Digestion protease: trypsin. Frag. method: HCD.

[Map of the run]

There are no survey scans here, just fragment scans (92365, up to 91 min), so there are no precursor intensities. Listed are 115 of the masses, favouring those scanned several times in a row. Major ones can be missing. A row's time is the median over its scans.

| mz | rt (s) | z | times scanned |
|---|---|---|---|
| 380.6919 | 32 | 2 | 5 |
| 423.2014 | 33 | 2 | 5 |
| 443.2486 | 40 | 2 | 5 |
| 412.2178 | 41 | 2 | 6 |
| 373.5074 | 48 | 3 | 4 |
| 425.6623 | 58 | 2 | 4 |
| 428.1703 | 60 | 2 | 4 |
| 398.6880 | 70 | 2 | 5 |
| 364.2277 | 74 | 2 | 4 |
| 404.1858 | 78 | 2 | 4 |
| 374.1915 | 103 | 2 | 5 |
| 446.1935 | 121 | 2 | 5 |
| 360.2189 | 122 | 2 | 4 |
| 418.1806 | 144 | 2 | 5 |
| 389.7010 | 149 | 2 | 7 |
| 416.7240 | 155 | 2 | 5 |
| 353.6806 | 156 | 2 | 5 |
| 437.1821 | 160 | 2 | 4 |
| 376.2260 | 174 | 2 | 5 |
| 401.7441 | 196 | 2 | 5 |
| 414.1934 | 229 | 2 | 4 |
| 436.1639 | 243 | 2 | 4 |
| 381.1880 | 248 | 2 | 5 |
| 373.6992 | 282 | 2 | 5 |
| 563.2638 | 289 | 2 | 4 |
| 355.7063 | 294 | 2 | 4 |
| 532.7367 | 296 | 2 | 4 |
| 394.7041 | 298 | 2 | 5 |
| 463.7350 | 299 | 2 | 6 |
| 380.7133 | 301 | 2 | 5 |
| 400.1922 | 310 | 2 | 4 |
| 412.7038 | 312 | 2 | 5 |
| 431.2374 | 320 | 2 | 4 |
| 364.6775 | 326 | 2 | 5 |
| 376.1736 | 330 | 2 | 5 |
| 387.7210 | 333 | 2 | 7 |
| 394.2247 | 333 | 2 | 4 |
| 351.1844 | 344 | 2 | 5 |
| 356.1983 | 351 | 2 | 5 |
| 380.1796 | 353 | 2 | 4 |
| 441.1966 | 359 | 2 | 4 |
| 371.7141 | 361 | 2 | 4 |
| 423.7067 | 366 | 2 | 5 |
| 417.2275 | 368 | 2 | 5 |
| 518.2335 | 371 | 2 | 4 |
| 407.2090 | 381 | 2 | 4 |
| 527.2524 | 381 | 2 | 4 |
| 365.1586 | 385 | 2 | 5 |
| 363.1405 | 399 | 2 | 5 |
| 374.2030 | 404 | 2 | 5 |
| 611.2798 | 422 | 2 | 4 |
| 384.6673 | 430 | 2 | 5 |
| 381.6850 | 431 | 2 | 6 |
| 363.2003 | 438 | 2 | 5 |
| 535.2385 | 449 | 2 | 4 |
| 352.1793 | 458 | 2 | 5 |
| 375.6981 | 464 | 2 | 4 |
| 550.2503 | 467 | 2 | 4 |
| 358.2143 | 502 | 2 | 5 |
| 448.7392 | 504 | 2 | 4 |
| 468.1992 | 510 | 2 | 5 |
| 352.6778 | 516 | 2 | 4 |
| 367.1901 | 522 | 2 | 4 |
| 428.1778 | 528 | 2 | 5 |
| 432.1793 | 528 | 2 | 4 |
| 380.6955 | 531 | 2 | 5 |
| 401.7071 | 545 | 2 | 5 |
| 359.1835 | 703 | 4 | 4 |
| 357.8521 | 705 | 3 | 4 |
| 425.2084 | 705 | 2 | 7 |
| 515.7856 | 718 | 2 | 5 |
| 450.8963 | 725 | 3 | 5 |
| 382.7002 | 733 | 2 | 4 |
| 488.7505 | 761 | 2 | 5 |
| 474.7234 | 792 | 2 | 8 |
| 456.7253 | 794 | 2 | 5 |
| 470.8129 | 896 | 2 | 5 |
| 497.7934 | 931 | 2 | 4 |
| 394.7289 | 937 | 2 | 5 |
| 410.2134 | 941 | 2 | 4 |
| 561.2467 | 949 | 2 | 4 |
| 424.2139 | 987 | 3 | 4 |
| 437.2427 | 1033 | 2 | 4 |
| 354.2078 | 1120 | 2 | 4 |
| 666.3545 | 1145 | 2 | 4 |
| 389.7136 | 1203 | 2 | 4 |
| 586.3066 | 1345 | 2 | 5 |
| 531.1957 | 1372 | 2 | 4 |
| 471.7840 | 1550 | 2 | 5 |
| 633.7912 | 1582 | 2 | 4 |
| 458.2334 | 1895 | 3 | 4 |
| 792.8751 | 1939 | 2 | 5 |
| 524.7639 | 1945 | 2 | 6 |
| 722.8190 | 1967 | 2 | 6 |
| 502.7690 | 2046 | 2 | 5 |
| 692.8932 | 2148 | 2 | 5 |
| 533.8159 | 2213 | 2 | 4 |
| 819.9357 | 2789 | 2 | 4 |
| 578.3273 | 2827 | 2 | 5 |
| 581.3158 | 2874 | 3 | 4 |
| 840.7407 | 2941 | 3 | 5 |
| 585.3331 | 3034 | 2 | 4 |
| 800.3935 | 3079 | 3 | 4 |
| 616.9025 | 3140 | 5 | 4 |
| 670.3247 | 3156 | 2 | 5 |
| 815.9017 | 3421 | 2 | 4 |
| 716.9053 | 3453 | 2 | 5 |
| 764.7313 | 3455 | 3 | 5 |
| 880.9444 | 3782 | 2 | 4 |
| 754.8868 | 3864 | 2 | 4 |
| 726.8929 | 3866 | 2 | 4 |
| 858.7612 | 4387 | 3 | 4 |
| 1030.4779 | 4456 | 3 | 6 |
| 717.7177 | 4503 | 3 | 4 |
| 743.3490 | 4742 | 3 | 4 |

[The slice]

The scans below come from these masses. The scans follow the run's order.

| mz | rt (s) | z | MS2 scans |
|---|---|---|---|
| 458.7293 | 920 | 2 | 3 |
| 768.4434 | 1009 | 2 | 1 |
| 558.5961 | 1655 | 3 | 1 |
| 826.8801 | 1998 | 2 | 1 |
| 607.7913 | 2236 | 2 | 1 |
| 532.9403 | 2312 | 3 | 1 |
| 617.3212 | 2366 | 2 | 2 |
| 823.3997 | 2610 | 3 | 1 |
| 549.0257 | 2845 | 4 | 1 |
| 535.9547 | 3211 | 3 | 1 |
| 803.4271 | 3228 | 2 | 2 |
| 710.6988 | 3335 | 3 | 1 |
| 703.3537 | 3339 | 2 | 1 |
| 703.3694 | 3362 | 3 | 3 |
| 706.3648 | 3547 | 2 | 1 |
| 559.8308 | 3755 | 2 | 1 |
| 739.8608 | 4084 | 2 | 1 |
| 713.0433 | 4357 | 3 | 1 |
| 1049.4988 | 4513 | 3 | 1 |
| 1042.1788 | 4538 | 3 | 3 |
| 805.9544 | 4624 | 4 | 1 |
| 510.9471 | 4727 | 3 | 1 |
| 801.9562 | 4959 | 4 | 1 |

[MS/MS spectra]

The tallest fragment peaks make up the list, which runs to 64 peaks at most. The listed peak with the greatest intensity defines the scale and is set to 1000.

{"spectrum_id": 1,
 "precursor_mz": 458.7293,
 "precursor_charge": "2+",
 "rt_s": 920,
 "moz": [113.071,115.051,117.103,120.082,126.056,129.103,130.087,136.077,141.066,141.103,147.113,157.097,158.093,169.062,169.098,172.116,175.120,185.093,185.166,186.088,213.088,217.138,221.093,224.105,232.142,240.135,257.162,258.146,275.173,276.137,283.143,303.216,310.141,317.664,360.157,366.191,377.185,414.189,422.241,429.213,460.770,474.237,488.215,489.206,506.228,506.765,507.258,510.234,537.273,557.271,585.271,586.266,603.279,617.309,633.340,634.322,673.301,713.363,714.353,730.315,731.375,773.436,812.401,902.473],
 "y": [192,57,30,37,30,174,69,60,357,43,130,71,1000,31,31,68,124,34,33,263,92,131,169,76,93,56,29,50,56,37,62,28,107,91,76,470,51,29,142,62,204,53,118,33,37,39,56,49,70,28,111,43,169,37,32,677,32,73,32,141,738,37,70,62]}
Call: NAPPDFQK (prob. 99%)
Labelled peaks: 147.113 (y1) | 275.173 (y2) | 422.241 (y3) | 537.273 (y4) | 634.322 (y5) | 317.664 (y5++) | 731.375 (y6) | 366.191 (y6++) | 186.088 (b2) | 283.143 (b3) | 129.103 (y1-H2O) | 130.087 (y1-NH3) | 257.162 (y2-H2O) | 258.146 (y2-NH3) | 713.363 (y6-H2O) | 714.353 (y6-NH3) | 169.062 (b2-NH3) | 158.093 (a2) | 141.103 (AP-CO internal) | 169.098 (AP internal) | 185.093 (PD-CO internal) | 213.088 (PD internal) | 276.137 (FQ internal) | 310.141 (PPD internal) | 360.157 (PDF internal) | 488.215 (PDFQ internal) | 585.271 (PPDFQ internal) | 120.082 (Imm-F)

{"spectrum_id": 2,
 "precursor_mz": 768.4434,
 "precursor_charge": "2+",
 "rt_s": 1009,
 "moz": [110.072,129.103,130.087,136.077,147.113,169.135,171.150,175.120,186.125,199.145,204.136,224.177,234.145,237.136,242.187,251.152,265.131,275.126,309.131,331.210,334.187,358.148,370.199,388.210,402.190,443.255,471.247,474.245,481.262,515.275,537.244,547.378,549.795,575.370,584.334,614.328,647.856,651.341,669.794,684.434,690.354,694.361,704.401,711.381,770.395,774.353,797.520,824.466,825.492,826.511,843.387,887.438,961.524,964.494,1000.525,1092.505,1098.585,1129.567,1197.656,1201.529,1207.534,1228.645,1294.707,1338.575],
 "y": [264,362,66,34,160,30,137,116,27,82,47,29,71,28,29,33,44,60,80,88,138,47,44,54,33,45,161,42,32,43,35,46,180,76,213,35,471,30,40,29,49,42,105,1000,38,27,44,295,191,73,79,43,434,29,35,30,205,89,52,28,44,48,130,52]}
Call: KLPVHHIPGPEGVR (prob. 99%)
Labelled peaks: 175.120 (y1) | 331.210 (y3) | 614.328 (y6) | 711.381 (y7) | 824.466 (y8) | 961.524 (y9) | 481.262 (y9++) | 1098.585 (y10) | 549.795 (y10++) | 1197.656 (y11) | 1294.707 (y12) | 647.856 (y12++) | 704.401 (y13++) | 242.187 (b2) | 575.370 (b5) | 694.361 (y7-NH3) | 224.177 (b2-H2O) | 547.378 (a5) | 237.136 (VH internal) | 251.152 (HI internal) | 275.126 (HH internal) | 334.187 (PVH internal) | 388.210 (HHI internal) | 471.247 (PVHH internal) | 584.334 (PVHHI internal) | 110.072 (Imm-H)
Probable second peptide in the scan: NGHVEIIANDQGNR (2+), giving 309.131 (b3) | 474.245 (y4) | 537.244 (b5) | 774.353 (y7) | 887.438 (y8) | 1000.525 (y9) | 1129.567 (y10)

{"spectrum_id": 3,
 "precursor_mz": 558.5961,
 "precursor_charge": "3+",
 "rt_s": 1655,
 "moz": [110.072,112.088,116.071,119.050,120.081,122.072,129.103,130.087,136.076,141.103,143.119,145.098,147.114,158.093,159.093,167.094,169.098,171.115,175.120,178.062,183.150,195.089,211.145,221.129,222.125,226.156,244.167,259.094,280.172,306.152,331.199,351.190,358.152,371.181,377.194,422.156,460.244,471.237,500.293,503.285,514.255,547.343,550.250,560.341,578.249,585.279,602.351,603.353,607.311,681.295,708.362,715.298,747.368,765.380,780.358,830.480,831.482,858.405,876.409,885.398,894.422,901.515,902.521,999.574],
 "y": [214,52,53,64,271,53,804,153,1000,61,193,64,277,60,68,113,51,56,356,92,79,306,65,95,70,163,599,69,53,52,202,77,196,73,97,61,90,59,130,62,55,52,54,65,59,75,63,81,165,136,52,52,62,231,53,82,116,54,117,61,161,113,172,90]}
Call: MKEEYVEGTFESPK (prob. 99%)
Labelled peaks: 147.114 (y1) | 244.167 (y2) | 331.199 (y3) | 460.244 (y4) | 607.311 (y5) | 708.362 (y6) | 765.380 (y7) | 894.422 (y8) | 681.295 (b5) | 780.358 (b6) | 129.103 (y1-H2O) | 130.087 (y1-NH3) | 226.156 (y2-H2O) | 747.368 (y7-H2O) | 876.409 (y8-H2O) | 371.181 (b3-H2O) | 259.094 (EE internal) | 422.156 (EEY internal) | 550.250 (KEEY internal) | 120.081 (Imm-F) | 136.076 (Imm-Y)

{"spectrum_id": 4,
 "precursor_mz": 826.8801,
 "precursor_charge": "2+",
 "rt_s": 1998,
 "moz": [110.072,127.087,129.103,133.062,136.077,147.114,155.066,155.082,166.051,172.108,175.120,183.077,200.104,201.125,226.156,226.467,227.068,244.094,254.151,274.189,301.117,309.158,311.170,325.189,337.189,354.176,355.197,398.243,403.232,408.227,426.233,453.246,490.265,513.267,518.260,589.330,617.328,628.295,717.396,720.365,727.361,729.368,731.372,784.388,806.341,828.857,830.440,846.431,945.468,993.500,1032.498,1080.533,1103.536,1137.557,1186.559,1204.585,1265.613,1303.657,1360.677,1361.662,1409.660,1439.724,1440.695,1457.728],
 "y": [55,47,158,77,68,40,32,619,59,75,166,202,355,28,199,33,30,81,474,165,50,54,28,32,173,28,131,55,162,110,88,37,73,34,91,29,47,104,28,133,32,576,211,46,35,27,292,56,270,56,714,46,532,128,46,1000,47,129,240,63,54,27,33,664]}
Call: DQGSQGSFEQVSVER (prob. 90%)
Labelled peaks: 175.120 (y1) | 403.232 (y3) | 490.265 (y4) | 589.330 (y5) | 717.396 (y6) | 846.431 (y7) | 993.500 (y8) | 1080.533 (y9) | 1137.557 (y10) | 1265.613 (y11) | 1409.660 (y13) | 244.094 (b2) | 301.117 (b3) | 227.068 (b2-NH3)

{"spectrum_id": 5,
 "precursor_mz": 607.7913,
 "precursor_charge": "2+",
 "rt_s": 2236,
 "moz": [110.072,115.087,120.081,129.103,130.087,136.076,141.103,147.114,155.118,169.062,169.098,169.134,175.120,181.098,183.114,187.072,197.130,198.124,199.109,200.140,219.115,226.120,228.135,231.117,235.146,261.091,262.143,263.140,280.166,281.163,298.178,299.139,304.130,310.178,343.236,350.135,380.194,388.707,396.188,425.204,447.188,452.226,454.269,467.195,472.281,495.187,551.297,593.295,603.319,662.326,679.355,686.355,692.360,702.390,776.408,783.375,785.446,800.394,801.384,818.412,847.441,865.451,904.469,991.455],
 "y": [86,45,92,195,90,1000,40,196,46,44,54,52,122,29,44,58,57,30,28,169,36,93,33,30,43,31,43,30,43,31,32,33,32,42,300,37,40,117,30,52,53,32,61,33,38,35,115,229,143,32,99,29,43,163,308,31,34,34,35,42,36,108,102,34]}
Call: EGYYVMDPIK (prob. 75%); else EGYYVMDPLK (prob. 25%)
Labelled peaks under the best match: 147.114 (y1) | 472.281 (y4) | 603.319 (y5) | 702.390 (y6) | 865.451 (y7) | 187.072 (b2) | 350.135 (b3) | 129.103 (y1-H2O) | 130.087 (y1-NH3) | 454.269 (y4-H2O) | 847.441 (y7-H2O) | 169.062 (b2-H2O) | 495.187 (b4-H2O) | 136.076 (Imm-Y)

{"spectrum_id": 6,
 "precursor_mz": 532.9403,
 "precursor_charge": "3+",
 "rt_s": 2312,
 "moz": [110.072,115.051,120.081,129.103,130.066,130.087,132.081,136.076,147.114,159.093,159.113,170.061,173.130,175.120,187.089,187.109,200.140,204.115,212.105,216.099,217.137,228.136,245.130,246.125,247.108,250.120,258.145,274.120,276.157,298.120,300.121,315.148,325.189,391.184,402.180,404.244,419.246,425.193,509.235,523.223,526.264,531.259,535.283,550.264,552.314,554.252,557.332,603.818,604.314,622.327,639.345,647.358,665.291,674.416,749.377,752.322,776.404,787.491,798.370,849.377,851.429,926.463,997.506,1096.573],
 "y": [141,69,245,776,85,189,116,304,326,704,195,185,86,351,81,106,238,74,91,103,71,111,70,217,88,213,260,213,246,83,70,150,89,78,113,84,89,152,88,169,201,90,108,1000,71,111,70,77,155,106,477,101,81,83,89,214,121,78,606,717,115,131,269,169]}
Call: VSWQVAKPFYDEK (prob. 99%)
Labelled peaks: 147.114 (y1) | 276.157 (y2) | 391.184 (y3) | 554.252 (y4) | 798.370 (y6) | 926.463 (y7) | 997.506 (y8) | 1096.573 (y9) | 749.377 (y12++) | 187.109 (b2) | 603.818 (b10++) | 129.103 (y1-H2O) | 130.087 (y1-NH3) | 258.145 (y2-H2O) | 187.089 (y3-H2O++) | 159.113 (a2) | 402.180 (SWQ internal) | 523.223 (PFYD internal) | 120.081 (Imm-F) | 136.076 (Imm-Y) | 159.093 (Imm-W)

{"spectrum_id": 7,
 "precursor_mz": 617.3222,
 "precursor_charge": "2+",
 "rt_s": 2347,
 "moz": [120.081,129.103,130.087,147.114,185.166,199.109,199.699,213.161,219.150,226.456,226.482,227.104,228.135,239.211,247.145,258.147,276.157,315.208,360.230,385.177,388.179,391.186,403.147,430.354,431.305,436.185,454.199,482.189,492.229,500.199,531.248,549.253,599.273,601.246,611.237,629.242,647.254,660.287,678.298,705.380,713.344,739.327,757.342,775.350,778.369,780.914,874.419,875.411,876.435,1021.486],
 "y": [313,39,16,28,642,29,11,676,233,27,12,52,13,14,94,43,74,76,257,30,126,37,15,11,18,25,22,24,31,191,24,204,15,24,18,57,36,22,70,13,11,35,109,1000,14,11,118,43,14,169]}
Call: LVFVPEGTDEK (prob. 99%)
Labelled peaks: 147.114 (y1) | 276.157 (y2) | 391.186 (y3) | 492.229 (y4) | 549.253 (y5) | 678.298 (y6) | 775.350 (y7) | 388.179 (y7++) | 874.419 (y8) | 1021.486 (y9) | 213.161 (b2) | 360.230 (b3) | 129.103 (y1-H2O) | 130.087 (y1-NH3) | 258.147 (y2-H2O) | 531.248 (y5-H2O) | 660.287 (y6-H2O) | 757.342 (y7-H2O) | 185.166 (a2) | 199.109 (PE-CO internal) | 219.150 (VF-CO internal) | 227.104 (PE internal) | 247.145 (VF internal) | 403.147 (EGTD internal) | 500.199 (PEGTD internal) | 629.242 (PEGTDE internal) | 120.081 (Imm-F)

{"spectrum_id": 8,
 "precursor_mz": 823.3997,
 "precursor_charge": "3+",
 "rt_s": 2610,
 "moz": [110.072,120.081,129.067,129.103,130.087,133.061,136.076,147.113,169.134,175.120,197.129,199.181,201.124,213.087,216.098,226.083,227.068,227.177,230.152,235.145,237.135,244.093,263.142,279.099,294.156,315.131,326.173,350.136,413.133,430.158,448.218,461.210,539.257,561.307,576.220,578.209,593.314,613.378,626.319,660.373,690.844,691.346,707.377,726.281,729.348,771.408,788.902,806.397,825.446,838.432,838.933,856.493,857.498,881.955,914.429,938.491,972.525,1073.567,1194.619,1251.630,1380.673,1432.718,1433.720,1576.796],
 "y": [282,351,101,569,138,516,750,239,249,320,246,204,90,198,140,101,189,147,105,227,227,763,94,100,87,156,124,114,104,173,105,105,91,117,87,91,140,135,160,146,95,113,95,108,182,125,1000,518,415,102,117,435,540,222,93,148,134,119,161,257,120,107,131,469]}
Call: DQADYISVPVEGPYKPAHYRY (prob. 99%)
Labelled peaks: 806.397 (y6) | 1194.619 (y9) | 1251.630 (y10) | 626.319 (y10++) | 1380.673 (y11) | 690.844 (y11++) | 1576.796 (y13) | 788.902 (y13++) | 838.432 (y14++) | 881.955 (y15++) | 938.491 (y16++) | 244.093 (b2) | 315.131 (b3) | 430.158 (b4) | 226.083 (b2-H2O) | 227.068 (b2-NH3) | 413.133 (b4-NH3) | 216.098 (a2) | 169.134 (VP-CO internal) | 197.129 (VP internal) | 201.124 (IS internal) | 279.099 (DY internal) | 326.173 (PVE internal) | 350.136 (ADY internal) | 110.072 (Imm-H) | 136.076 (Imm-Y) | 691.346 (y11++ M+1) | 838.933 (y14++ M+1)

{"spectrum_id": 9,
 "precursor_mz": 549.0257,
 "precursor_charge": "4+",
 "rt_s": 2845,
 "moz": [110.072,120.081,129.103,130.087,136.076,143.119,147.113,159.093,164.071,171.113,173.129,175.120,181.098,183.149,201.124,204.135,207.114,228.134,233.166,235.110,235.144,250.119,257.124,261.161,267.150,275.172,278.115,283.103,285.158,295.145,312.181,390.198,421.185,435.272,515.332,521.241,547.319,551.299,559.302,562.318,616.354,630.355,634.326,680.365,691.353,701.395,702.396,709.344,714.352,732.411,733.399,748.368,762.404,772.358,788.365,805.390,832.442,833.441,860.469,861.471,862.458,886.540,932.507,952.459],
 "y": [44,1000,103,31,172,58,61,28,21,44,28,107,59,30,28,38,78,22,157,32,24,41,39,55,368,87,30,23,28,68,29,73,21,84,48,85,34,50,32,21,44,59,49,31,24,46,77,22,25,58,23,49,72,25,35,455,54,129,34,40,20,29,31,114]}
Call: NYADSVVQQAGQAVAELHHR (prob. 90%)
Labelled peaks: 175.120 (y1) | 312.181 (y2) | 562.318 (y4) | 691.353 (y5) | 762.404 (y6) | 861.471 (y7) | 932.507 (y8) | 559.302 (y10++) | 278.115 (b2) | 714.352 (y13-NH3++) | 250.119 (a2) | 110.072 (Imm-H) | 136.076 (Imm-Y)

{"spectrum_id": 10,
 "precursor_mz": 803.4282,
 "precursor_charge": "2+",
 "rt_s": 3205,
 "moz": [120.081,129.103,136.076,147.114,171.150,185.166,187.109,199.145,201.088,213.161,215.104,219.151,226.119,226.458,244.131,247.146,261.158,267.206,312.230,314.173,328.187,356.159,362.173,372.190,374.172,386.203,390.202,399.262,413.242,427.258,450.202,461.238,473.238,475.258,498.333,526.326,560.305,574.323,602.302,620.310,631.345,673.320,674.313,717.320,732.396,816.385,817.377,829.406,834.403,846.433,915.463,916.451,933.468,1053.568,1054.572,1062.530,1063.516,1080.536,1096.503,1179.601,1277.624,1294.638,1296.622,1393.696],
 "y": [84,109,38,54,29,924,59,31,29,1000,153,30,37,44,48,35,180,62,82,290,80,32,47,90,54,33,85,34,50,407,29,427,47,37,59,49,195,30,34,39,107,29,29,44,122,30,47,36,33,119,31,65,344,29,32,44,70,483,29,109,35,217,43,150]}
Call: LVVDVFSNTAVAENK (prob. 99%)
Labelled peaks: 147.114 (y1) | 261.158 (y2) | 390.202 (y3) | 461.238 (y4) | 560.305 (y5) | 631.345 (y6) | 732.396 (y7) | 846.433 (y8) | 933.468 (y9) | 1080.536 (y10) | 1179.601 (y11) | 1294.638 (y12) | 1393.696 (y13) | 213.161 (b2) | 312.230 (b3) | 427.258 (b4) | 526.326 (b5) | 129.103 (y1-H2O) | 244.131 (y2-NH3) | 372.190 (y3-H2O) | 829.406 (y8-NH3) | 915.463 (y9-H2O) | 916.451 (y9-NH3) | 1062.530 (y10-H2O) | 1063.516 (y10-NH3) | 185.166 (a2) | 399.262 (a4) | 498.333 (a5) | 171.150 (VV-CO internal) | 187.109 (VD-CO internal) | 199.145 (VV internal) | 201.088 (AE internal) | 215.104 (VD internal) | 219.151 (VF-CO internal) | 247.146 (VF internal) | 314.173 (VVD internal) | 362.173 (DVF internal) | 374.172 (SNTA internal) | 386.203 (NTAV internal) | 413.242 (VVDV internal) | 450.202 (FSNT internal) | 120.081 (Imm-F)

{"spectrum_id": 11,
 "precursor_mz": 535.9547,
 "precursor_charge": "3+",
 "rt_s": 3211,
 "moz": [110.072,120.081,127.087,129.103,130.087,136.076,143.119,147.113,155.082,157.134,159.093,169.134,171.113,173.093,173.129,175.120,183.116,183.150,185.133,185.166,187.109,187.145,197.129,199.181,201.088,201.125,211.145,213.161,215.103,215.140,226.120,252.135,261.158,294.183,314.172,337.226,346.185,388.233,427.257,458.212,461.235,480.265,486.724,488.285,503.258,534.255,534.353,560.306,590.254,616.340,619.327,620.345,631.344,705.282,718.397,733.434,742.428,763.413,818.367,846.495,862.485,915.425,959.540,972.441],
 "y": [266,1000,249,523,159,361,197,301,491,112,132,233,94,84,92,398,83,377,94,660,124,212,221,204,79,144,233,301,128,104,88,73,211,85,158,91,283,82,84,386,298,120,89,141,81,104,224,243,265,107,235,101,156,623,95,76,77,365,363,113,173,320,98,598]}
Same neutral mass as scan 10, in a different charge state and at about the same time. Shared peaks include that scan's b2, b4, y1, y2, y4, y5 and y6.
Call: LVVDVFSNTAVAENK (prob. 99%)
Labelled peaks: 147.113 (y1) | 261.158 (y2) | 461.235 (y4) | 560.306 (y5) | 631.344 (y6) | 213.161 (b2) | 427.257 (b4) | 129.103 (y1-H2O) | 130.087 (y1-NH3) | 185.166 (a2) | 314.172 (VVD internal) | 120.081 (Imm-F)

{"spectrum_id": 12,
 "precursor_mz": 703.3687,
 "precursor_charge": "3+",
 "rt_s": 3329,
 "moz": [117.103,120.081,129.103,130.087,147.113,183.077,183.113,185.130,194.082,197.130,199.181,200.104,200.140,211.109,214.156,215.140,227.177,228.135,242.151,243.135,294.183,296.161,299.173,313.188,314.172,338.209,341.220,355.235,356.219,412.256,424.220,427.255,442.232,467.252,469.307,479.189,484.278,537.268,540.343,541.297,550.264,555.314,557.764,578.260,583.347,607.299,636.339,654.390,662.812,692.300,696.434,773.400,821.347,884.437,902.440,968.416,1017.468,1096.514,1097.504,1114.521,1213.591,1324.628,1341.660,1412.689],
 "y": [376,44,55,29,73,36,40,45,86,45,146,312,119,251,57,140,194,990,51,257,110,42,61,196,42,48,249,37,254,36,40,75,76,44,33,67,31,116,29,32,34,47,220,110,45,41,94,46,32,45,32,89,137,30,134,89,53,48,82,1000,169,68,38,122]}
Call: VQLLEIAQVPDEHVNEFK (prob. 90%)
Labelled peaks: 147.113 (y1) | 294.183 (y2) | 537.268 (y4) | 636.339 (y5) | 773.400 (y6) | 902.440 (y7) | 1017.468 (y8) | 1114.521 (y9) | 557.764 (y9++) | 1213.591 (y10) | 607.299 (y10++) | 1341.660 (y11) | 1412.689 (y12) | 228.135 (b2) | 341.220 (b3) | 583.347 (b5) | 696.434 (b6) | 129.103 (y1-H2O) | 130.087 (y1-NH3) | 1096.514 (y9-H2O) | 1097.504 (y9-NH3) | 1324.628 (y11-NH3) | 662.812 (y11-NH3++) | 211.109 (b2-NH3) | 200.140 (a2) | 185.130 (IA internal) | 197.130 (VP internal) | 199.181 (LL-CO internal) | 200.104 (AQ internal) | 214.156 (QL-CO internal) | 215.140 (LE-CO internal) | 227.177 (LL internal) | 242.151 (QL internal) | 243.135 (LE internal) | 296.161 (EIA-H2O internal) | 299.173 (AQV internal) | 313.188 (IAQ internal) | 314.172 (EIA internal) | 338.209 (LLE-H2O internal) | 355.235 (QLL internal) | 356.219 (LLE internal) | 412.256 (IAQV internal) | 427.255 (LEIA internal) | 442.232 (EIAQ internal) | 469.307 (LLEI internal) | 479.189 (PDEH internal) | 484.278 (QLLE internal) | 578.260 (PDEHV internal) | 692.300 (PDEHVN internal) | 120.081 (Imm-F)

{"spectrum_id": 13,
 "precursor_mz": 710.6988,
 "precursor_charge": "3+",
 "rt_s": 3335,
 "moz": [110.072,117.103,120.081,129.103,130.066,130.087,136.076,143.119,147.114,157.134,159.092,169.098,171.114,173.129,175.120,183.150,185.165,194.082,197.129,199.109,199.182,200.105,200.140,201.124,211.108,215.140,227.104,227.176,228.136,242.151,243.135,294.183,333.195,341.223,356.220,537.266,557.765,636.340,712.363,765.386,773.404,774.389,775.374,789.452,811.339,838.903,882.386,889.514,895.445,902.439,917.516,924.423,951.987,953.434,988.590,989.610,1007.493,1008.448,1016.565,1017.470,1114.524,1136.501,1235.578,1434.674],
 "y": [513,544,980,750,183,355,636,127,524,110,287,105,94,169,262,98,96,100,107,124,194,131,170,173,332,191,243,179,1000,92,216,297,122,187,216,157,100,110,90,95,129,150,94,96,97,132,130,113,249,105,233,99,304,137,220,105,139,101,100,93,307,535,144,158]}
Call: no peptide assigned

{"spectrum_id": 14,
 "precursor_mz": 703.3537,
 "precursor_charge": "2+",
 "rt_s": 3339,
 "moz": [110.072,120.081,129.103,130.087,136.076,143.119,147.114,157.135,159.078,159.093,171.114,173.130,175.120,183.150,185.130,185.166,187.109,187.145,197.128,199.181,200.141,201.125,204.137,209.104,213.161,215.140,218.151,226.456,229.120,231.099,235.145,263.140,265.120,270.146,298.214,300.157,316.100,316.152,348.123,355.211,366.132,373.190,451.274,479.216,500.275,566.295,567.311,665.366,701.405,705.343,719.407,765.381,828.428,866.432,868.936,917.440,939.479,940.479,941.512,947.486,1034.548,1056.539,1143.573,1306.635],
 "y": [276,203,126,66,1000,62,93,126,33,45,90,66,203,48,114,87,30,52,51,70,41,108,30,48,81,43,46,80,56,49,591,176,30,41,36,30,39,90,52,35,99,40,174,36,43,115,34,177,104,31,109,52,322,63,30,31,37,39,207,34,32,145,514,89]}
Call: VYSDLYVDYLR (prob. 99%)
Labelled peaks: 175.120 (y1) | 566.295 (y4) | 665.366 (y5) | 828.428 (y6) | 941.512 (y7) | 1056.539 (y8) | 1143.573 (y9) | 1306.635 (y10) | 263.140 (b2) | 235.145 (a2) | 201.125 (DL-CO internal) | 229.120 (DL internal) | 316.152 (SDL internal) | 348.123 (YSD-H2O internal) | 366.132 (YSD internal) | 479.216 (YSDL internal) | 136.076 (Imm-Y)

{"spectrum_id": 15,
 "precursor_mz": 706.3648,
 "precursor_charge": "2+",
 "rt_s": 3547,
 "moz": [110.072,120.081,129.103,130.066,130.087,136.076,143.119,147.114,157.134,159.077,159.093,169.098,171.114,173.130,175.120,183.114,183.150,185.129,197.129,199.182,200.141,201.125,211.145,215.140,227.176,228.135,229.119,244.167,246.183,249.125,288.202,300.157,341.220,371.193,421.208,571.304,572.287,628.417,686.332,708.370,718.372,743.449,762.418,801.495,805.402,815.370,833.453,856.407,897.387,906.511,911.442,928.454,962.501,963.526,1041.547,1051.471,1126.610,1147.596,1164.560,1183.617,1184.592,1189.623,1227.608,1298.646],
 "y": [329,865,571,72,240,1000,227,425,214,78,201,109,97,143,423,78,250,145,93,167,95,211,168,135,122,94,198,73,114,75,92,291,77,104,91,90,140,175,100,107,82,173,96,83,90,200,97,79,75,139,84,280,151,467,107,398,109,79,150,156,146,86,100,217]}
Call: ALDALLQDYAYR (prob. 99%)
Labelled peaks: 175.120 (y1) | 572.287 (y4) | 815.370 (y6) | 928.454 (y7) | 1041.547 (y8) | 1227.608 (y10) | 185.129 (b2) | 300.157 (b3) | 371.193 (b4) | 911.442 (y7-NH3) | 157.134 (a2) | 136.076 (Imm-Y)

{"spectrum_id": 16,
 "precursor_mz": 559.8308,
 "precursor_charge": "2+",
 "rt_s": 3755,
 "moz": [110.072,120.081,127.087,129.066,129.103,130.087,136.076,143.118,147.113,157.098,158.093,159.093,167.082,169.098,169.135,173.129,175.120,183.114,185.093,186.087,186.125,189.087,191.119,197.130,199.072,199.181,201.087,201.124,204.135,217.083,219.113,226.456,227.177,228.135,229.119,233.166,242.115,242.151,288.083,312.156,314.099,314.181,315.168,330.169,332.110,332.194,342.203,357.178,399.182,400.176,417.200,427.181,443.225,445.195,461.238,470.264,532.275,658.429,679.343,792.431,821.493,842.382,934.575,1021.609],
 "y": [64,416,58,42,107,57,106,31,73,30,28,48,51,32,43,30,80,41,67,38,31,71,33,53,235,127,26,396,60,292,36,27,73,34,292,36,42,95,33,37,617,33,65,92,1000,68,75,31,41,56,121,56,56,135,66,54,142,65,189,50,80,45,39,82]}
Call: PSLYSLIGLR (prob. 75%)
Labelled peaks: 175.120 (y1) | 658.429 (y6) | 821.493 (y7) | 934.575 (y8) | 1021.609 (y9) | 185.093 (b2) | 461.238 (b4) | 158.093 (y1-NH3) | 167.082 (b2-H2O) | 157.098 (a2) | 136.076 (Imm-Y)

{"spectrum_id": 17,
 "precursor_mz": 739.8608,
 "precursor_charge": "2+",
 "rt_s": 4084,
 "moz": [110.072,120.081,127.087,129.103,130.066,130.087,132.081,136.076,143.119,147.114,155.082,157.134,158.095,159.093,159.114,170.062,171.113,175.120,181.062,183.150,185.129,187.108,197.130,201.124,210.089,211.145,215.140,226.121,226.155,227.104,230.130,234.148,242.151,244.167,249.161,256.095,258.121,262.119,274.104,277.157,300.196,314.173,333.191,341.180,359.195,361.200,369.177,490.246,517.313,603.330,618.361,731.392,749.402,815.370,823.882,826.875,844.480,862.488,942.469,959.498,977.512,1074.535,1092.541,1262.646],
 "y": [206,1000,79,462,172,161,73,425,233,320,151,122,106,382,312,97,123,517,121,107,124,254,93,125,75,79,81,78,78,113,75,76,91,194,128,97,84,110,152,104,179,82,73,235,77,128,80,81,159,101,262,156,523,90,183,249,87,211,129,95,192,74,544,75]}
Call: ESGIDDIMTSLAAR (prob. 99%)
Labelled peaks: 175.120 (y1) | 517.313 (y5) | 618.361 (y6) | 749.402 (y7) | 862.488 (y8) | 977.512 (y9) | 1092.541 (y10) | 1262.646 (y12) | 274.104 (b3) | 158.095 (y1-NH3) | 731.392 (y7-H2O) | 844.480 (y8-H2O) | 959.498 (y9-H2O) | 1074.535 (y10-H2O) | 256.095 (b3-H2O) | 369.177 (b4-H2O)

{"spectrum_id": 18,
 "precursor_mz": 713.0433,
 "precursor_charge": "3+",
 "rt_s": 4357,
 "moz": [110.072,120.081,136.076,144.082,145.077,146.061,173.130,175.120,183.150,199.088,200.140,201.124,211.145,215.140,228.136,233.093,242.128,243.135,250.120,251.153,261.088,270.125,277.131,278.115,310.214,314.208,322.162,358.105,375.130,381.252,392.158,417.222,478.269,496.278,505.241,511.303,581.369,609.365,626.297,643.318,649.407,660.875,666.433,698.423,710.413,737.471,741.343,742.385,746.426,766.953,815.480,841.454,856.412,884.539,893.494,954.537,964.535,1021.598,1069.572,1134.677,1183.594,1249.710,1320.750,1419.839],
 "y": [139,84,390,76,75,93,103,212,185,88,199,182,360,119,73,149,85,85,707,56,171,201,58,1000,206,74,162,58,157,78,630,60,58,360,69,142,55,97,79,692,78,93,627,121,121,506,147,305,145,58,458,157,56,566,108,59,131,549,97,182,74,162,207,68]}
Call: SLIEPDGGSLVDLVVPENQR (prob. 99%)
Labelled peaks: 175.120 (y1) | 417.222 (y3) | 643.318 (y5) | 322.162 (y5++) | 742.385 (y6) | 841.454 (y7) | 954.537 (y8) | 1069.572 (y9) | 201.124 (b2) | 314.208 (b3) | 856.412 (b9) | 1183.594 (b12) | 626.297 (y5-NH3) | 173.130 (a2)

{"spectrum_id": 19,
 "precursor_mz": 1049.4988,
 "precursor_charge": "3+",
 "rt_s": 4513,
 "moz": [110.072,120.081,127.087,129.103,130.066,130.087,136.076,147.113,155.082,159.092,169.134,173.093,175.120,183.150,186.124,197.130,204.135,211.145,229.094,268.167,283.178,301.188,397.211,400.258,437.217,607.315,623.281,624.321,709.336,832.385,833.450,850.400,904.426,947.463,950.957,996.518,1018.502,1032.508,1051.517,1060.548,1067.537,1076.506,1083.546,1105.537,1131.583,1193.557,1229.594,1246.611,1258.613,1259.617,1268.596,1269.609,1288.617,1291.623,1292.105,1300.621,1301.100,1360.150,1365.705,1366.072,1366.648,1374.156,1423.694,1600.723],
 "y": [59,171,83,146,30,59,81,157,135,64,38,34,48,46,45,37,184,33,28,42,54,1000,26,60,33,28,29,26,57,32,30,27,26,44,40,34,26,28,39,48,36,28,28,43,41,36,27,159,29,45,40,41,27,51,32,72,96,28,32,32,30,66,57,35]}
Call: none found

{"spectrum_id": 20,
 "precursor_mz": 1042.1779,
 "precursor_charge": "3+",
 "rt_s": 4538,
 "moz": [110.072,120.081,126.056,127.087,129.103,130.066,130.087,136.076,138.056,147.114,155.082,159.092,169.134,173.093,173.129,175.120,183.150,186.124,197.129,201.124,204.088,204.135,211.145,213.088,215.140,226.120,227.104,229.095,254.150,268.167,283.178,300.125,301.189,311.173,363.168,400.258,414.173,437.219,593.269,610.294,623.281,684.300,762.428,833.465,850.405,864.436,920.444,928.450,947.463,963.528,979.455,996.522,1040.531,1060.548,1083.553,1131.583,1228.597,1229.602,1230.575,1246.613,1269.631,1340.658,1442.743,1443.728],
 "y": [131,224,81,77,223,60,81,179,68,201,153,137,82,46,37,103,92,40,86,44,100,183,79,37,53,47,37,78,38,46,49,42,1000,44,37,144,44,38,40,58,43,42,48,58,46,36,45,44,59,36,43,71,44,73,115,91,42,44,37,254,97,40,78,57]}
Call: GPLENLADHLADPVNNNAWSYATNFVPGK (prob. 99%)
Labelled peaks: 147.114 (y1) | 204.135 (y2) | 301.189 (y3) | 400.258 (y4) | 996.522 (y9) | 1083.553 (y10) | 1269.631 (y11) | 155.082 (b2) | 268.167 (b3) | 947.463 (b9) | 1060.548 (b10) | 1131.583 (b11) | 1246.613 (b12) | 1442.743 (b14) | 928.450 (b18++) | 129.103 (y1-H2O) | 130.087 (y1-NH3) | 186.124 (y2-H2O) | 283.178 (y3-H2O) | 1228.597 (b12-H2O) | 127.087 (a2) | 169.134 (PV-CO internal) | 173.093 (AT internal) | 183.150 (PL-CO internal) | 197.129 (PV internal) | 211.145 (PL internal) | 213.088 (DP internal) | 229.095 (NN internal) | 254.150 (VPG internal) | 311.173 (PVN internal) | 363.168 (TNF internal) | 414.173 (NNNA internal) | 437.219 (LADH internal) | 610.294 (PVNNNA internal) | 110.072 (Imm-H) | 120.081 (Imm-F) | 136.076 (Imm-Y) | 159.092 (Imm-W) | 1229.602 (b12-H2O M+1)

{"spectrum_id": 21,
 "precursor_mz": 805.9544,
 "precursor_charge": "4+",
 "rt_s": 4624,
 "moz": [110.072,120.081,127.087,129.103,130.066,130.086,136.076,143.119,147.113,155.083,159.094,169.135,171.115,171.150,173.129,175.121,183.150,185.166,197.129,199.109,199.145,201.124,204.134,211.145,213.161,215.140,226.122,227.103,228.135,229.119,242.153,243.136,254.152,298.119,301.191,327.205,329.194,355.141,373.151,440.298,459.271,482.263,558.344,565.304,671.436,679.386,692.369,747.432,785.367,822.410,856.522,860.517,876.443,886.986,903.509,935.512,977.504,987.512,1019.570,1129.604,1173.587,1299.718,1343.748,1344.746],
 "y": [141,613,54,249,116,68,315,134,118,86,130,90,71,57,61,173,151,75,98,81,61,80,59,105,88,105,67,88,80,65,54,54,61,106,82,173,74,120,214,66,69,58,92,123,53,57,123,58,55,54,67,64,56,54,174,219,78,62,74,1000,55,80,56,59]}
Call: VVQIIGPVLDVAFPPGKM(ox)PNIYNALVVQGR (prob. 90%)
Labelled peaks: 175.121 (y1) | 459.271 (y4) | 558.344 (y5) | 1019.570 (y9) | 1343.748 (y12) | 886.986 (y16++) | 935.512 (y17++) | 199.145 (b2) | 327.205 (b3) | 903.509 (y17-CH4SO++) | 171.150 (a2) | 254.152 (GPV internal) | 120.081 (Imm-F) | 136.076 (Imm-Y) | 1344.746 (y12 M+1)

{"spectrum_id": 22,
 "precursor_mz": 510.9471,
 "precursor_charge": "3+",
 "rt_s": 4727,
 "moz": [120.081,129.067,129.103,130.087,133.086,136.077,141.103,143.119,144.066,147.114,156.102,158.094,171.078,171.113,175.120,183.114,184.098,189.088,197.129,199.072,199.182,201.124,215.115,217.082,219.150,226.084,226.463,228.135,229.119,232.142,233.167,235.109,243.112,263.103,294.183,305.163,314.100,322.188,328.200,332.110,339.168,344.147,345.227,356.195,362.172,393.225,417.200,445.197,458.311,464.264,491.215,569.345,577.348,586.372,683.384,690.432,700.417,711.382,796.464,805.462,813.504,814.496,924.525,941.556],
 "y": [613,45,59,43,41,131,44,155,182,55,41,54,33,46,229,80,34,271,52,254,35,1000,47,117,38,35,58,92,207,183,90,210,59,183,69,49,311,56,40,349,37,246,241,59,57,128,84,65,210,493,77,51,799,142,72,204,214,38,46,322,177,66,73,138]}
Call: DLDFVQLNQLIGR (prob. 99%)
Labelled peaks: 175.120 (y1) | 232.142 (y2) | 345.227 (y3) | 458.311 (y4) | 586.372 (y5) | 700.417 (y6) | 813.504 (y7) | 941.556 (y8) | 229.119 (b2) | 344.147 (b3) | 491.215 (b4) | 158.094 (y1-NH3) | 215.115 (y2-NH3) | 328.200 (y3-NH3) | 569.345 (y5-NH3) | 683.384 (y6-NH3) | 796.464 (y7-NH3) | 924.525 (y8-NH3) | 201.124 (a2) | 143.119 (IG-CO internal) | 171.113 (IG internal) | 228.135 (VQ internal) | 235.109 (DF-CO internal) | 243.112 (NQ internal) | 263.103 (DF internal) | 356.195 (QLN internal) | 362.172 (DFV internal) | 120.081 (Imm-F)
Probable second peptide in the scan: DTDILAAFR (2+), giving 217.082 (b2) | 322.188 (y2) | 332.110 (b3) | 393.225 (y3) | 445.197 (b4) | 464.264 (y4) | 577.348 (y5) | 690.432 (y6) | 805.462 (y7)

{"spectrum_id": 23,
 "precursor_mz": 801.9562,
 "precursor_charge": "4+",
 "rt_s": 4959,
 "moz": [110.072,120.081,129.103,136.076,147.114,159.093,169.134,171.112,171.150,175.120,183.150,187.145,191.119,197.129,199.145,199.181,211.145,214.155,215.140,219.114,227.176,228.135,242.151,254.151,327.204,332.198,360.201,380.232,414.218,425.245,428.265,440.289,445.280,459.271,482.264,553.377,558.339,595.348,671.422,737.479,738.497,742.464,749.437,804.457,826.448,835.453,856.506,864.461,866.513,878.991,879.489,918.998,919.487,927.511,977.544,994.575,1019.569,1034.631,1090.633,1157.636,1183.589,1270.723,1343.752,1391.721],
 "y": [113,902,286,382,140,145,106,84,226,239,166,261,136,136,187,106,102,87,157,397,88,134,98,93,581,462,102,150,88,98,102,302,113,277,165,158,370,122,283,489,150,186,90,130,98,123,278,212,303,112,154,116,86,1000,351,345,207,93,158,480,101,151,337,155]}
Relative to scan 21, the neutral mass is about 15.99 Da lighter. The peaks in common include scan 21's b2, b3, y1, y4, y5, y9 and y12. Shifted by that mass, divided by the ion's charge: that scan's y16++ to 878.991, y17++ to 927.511.
Call: VVQIIGPVLDVAFPPGKMPNIYNALVVQGR (prob. 99%)
Labelled peaks: 175.120 (y1) | 360.201 (y3) | 459.271 (y4) | 558.339 (y5) | 671.422 (y6) | 742.464 (y7) | 856.506 (y8) | 1019.569 (y9) | 1343.752 (y12) | 878.991 (y16++) | 927.511 (y17++) | 199.145 (b2) | 327.204 (b3) | 440.289 (b4) | 553.377 (b5) | 1034.631 (b10) | 918.998 (y17-NH3++) | 171.150 (a2) | 169.134 (PV-CO internal) | 171.112 (IG internal) | 191.119 (AF-CO internal) | 197.129 (PV internal) | 199.181 (II-CO internal) | 214.155 (QI-CO internal) | 219.114 (AF internal) | 227.176 (II internal) | 228.135 (VQ internal) | 242.151 (QI internal) | 254.151 (GPV internal) | 380.232 (PPGK internal) | 414.218 (PGKM internal) | 425.245 (PVLD internal) | 595.348 (PVLDVA internal) | 120.081 (Imm-F) | 136.076 (Imm-Y) | 879.489 (y16++ M+1)

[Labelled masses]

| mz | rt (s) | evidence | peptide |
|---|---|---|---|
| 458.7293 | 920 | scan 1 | NAPPDFQK |
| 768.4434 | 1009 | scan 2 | KLPVHHIPGPEGVR |
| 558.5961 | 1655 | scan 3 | MKEEYVEGTFESPK |
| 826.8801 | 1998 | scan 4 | DQGSQGSFEQVSVER |
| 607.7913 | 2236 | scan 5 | EGYYVMDPIK (I or L uncertain) |
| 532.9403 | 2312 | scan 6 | VSWQVAKPFYDEK |
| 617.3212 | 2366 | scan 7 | LVFVPEGTDEK |
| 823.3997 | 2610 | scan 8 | DQADYISVPVEGPYKPAHYRY |
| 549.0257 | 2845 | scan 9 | NYADSVVQQAGQAVAELHHR |
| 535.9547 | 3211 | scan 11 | LVVDVFSNTAVAENK |
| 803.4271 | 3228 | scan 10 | LVVDVFSNTAVAENK |
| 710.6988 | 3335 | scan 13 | not assigned |
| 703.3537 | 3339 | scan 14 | VYSDLYVDYLR |
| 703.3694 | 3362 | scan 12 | VQLLEIAQVPDEHVNEFK |
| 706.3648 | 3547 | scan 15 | ALDALLQDYAYR |
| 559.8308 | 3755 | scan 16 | PSLYSLIGLR (uncertain) |
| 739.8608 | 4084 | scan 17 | ESGIDDIMTSLAAR |
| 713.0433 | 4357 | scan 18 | SLIEPDGGSLVDLVVPENQR |
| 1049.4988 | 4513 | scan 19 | not assigned |
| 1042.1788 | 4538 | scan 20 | GPLENLADHLADPVNNNAWSYATNFVPGK |
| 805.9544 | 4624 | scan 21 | VVQIIGPVLDVAFPPGKM(ox)PNIYNALVVQGR |
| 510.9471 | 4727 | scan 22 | DLDFVQLNQLIGR |
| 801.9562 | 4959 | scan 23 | VVQIIGPVLDVAFPPGKMPNIYNALVVQGR |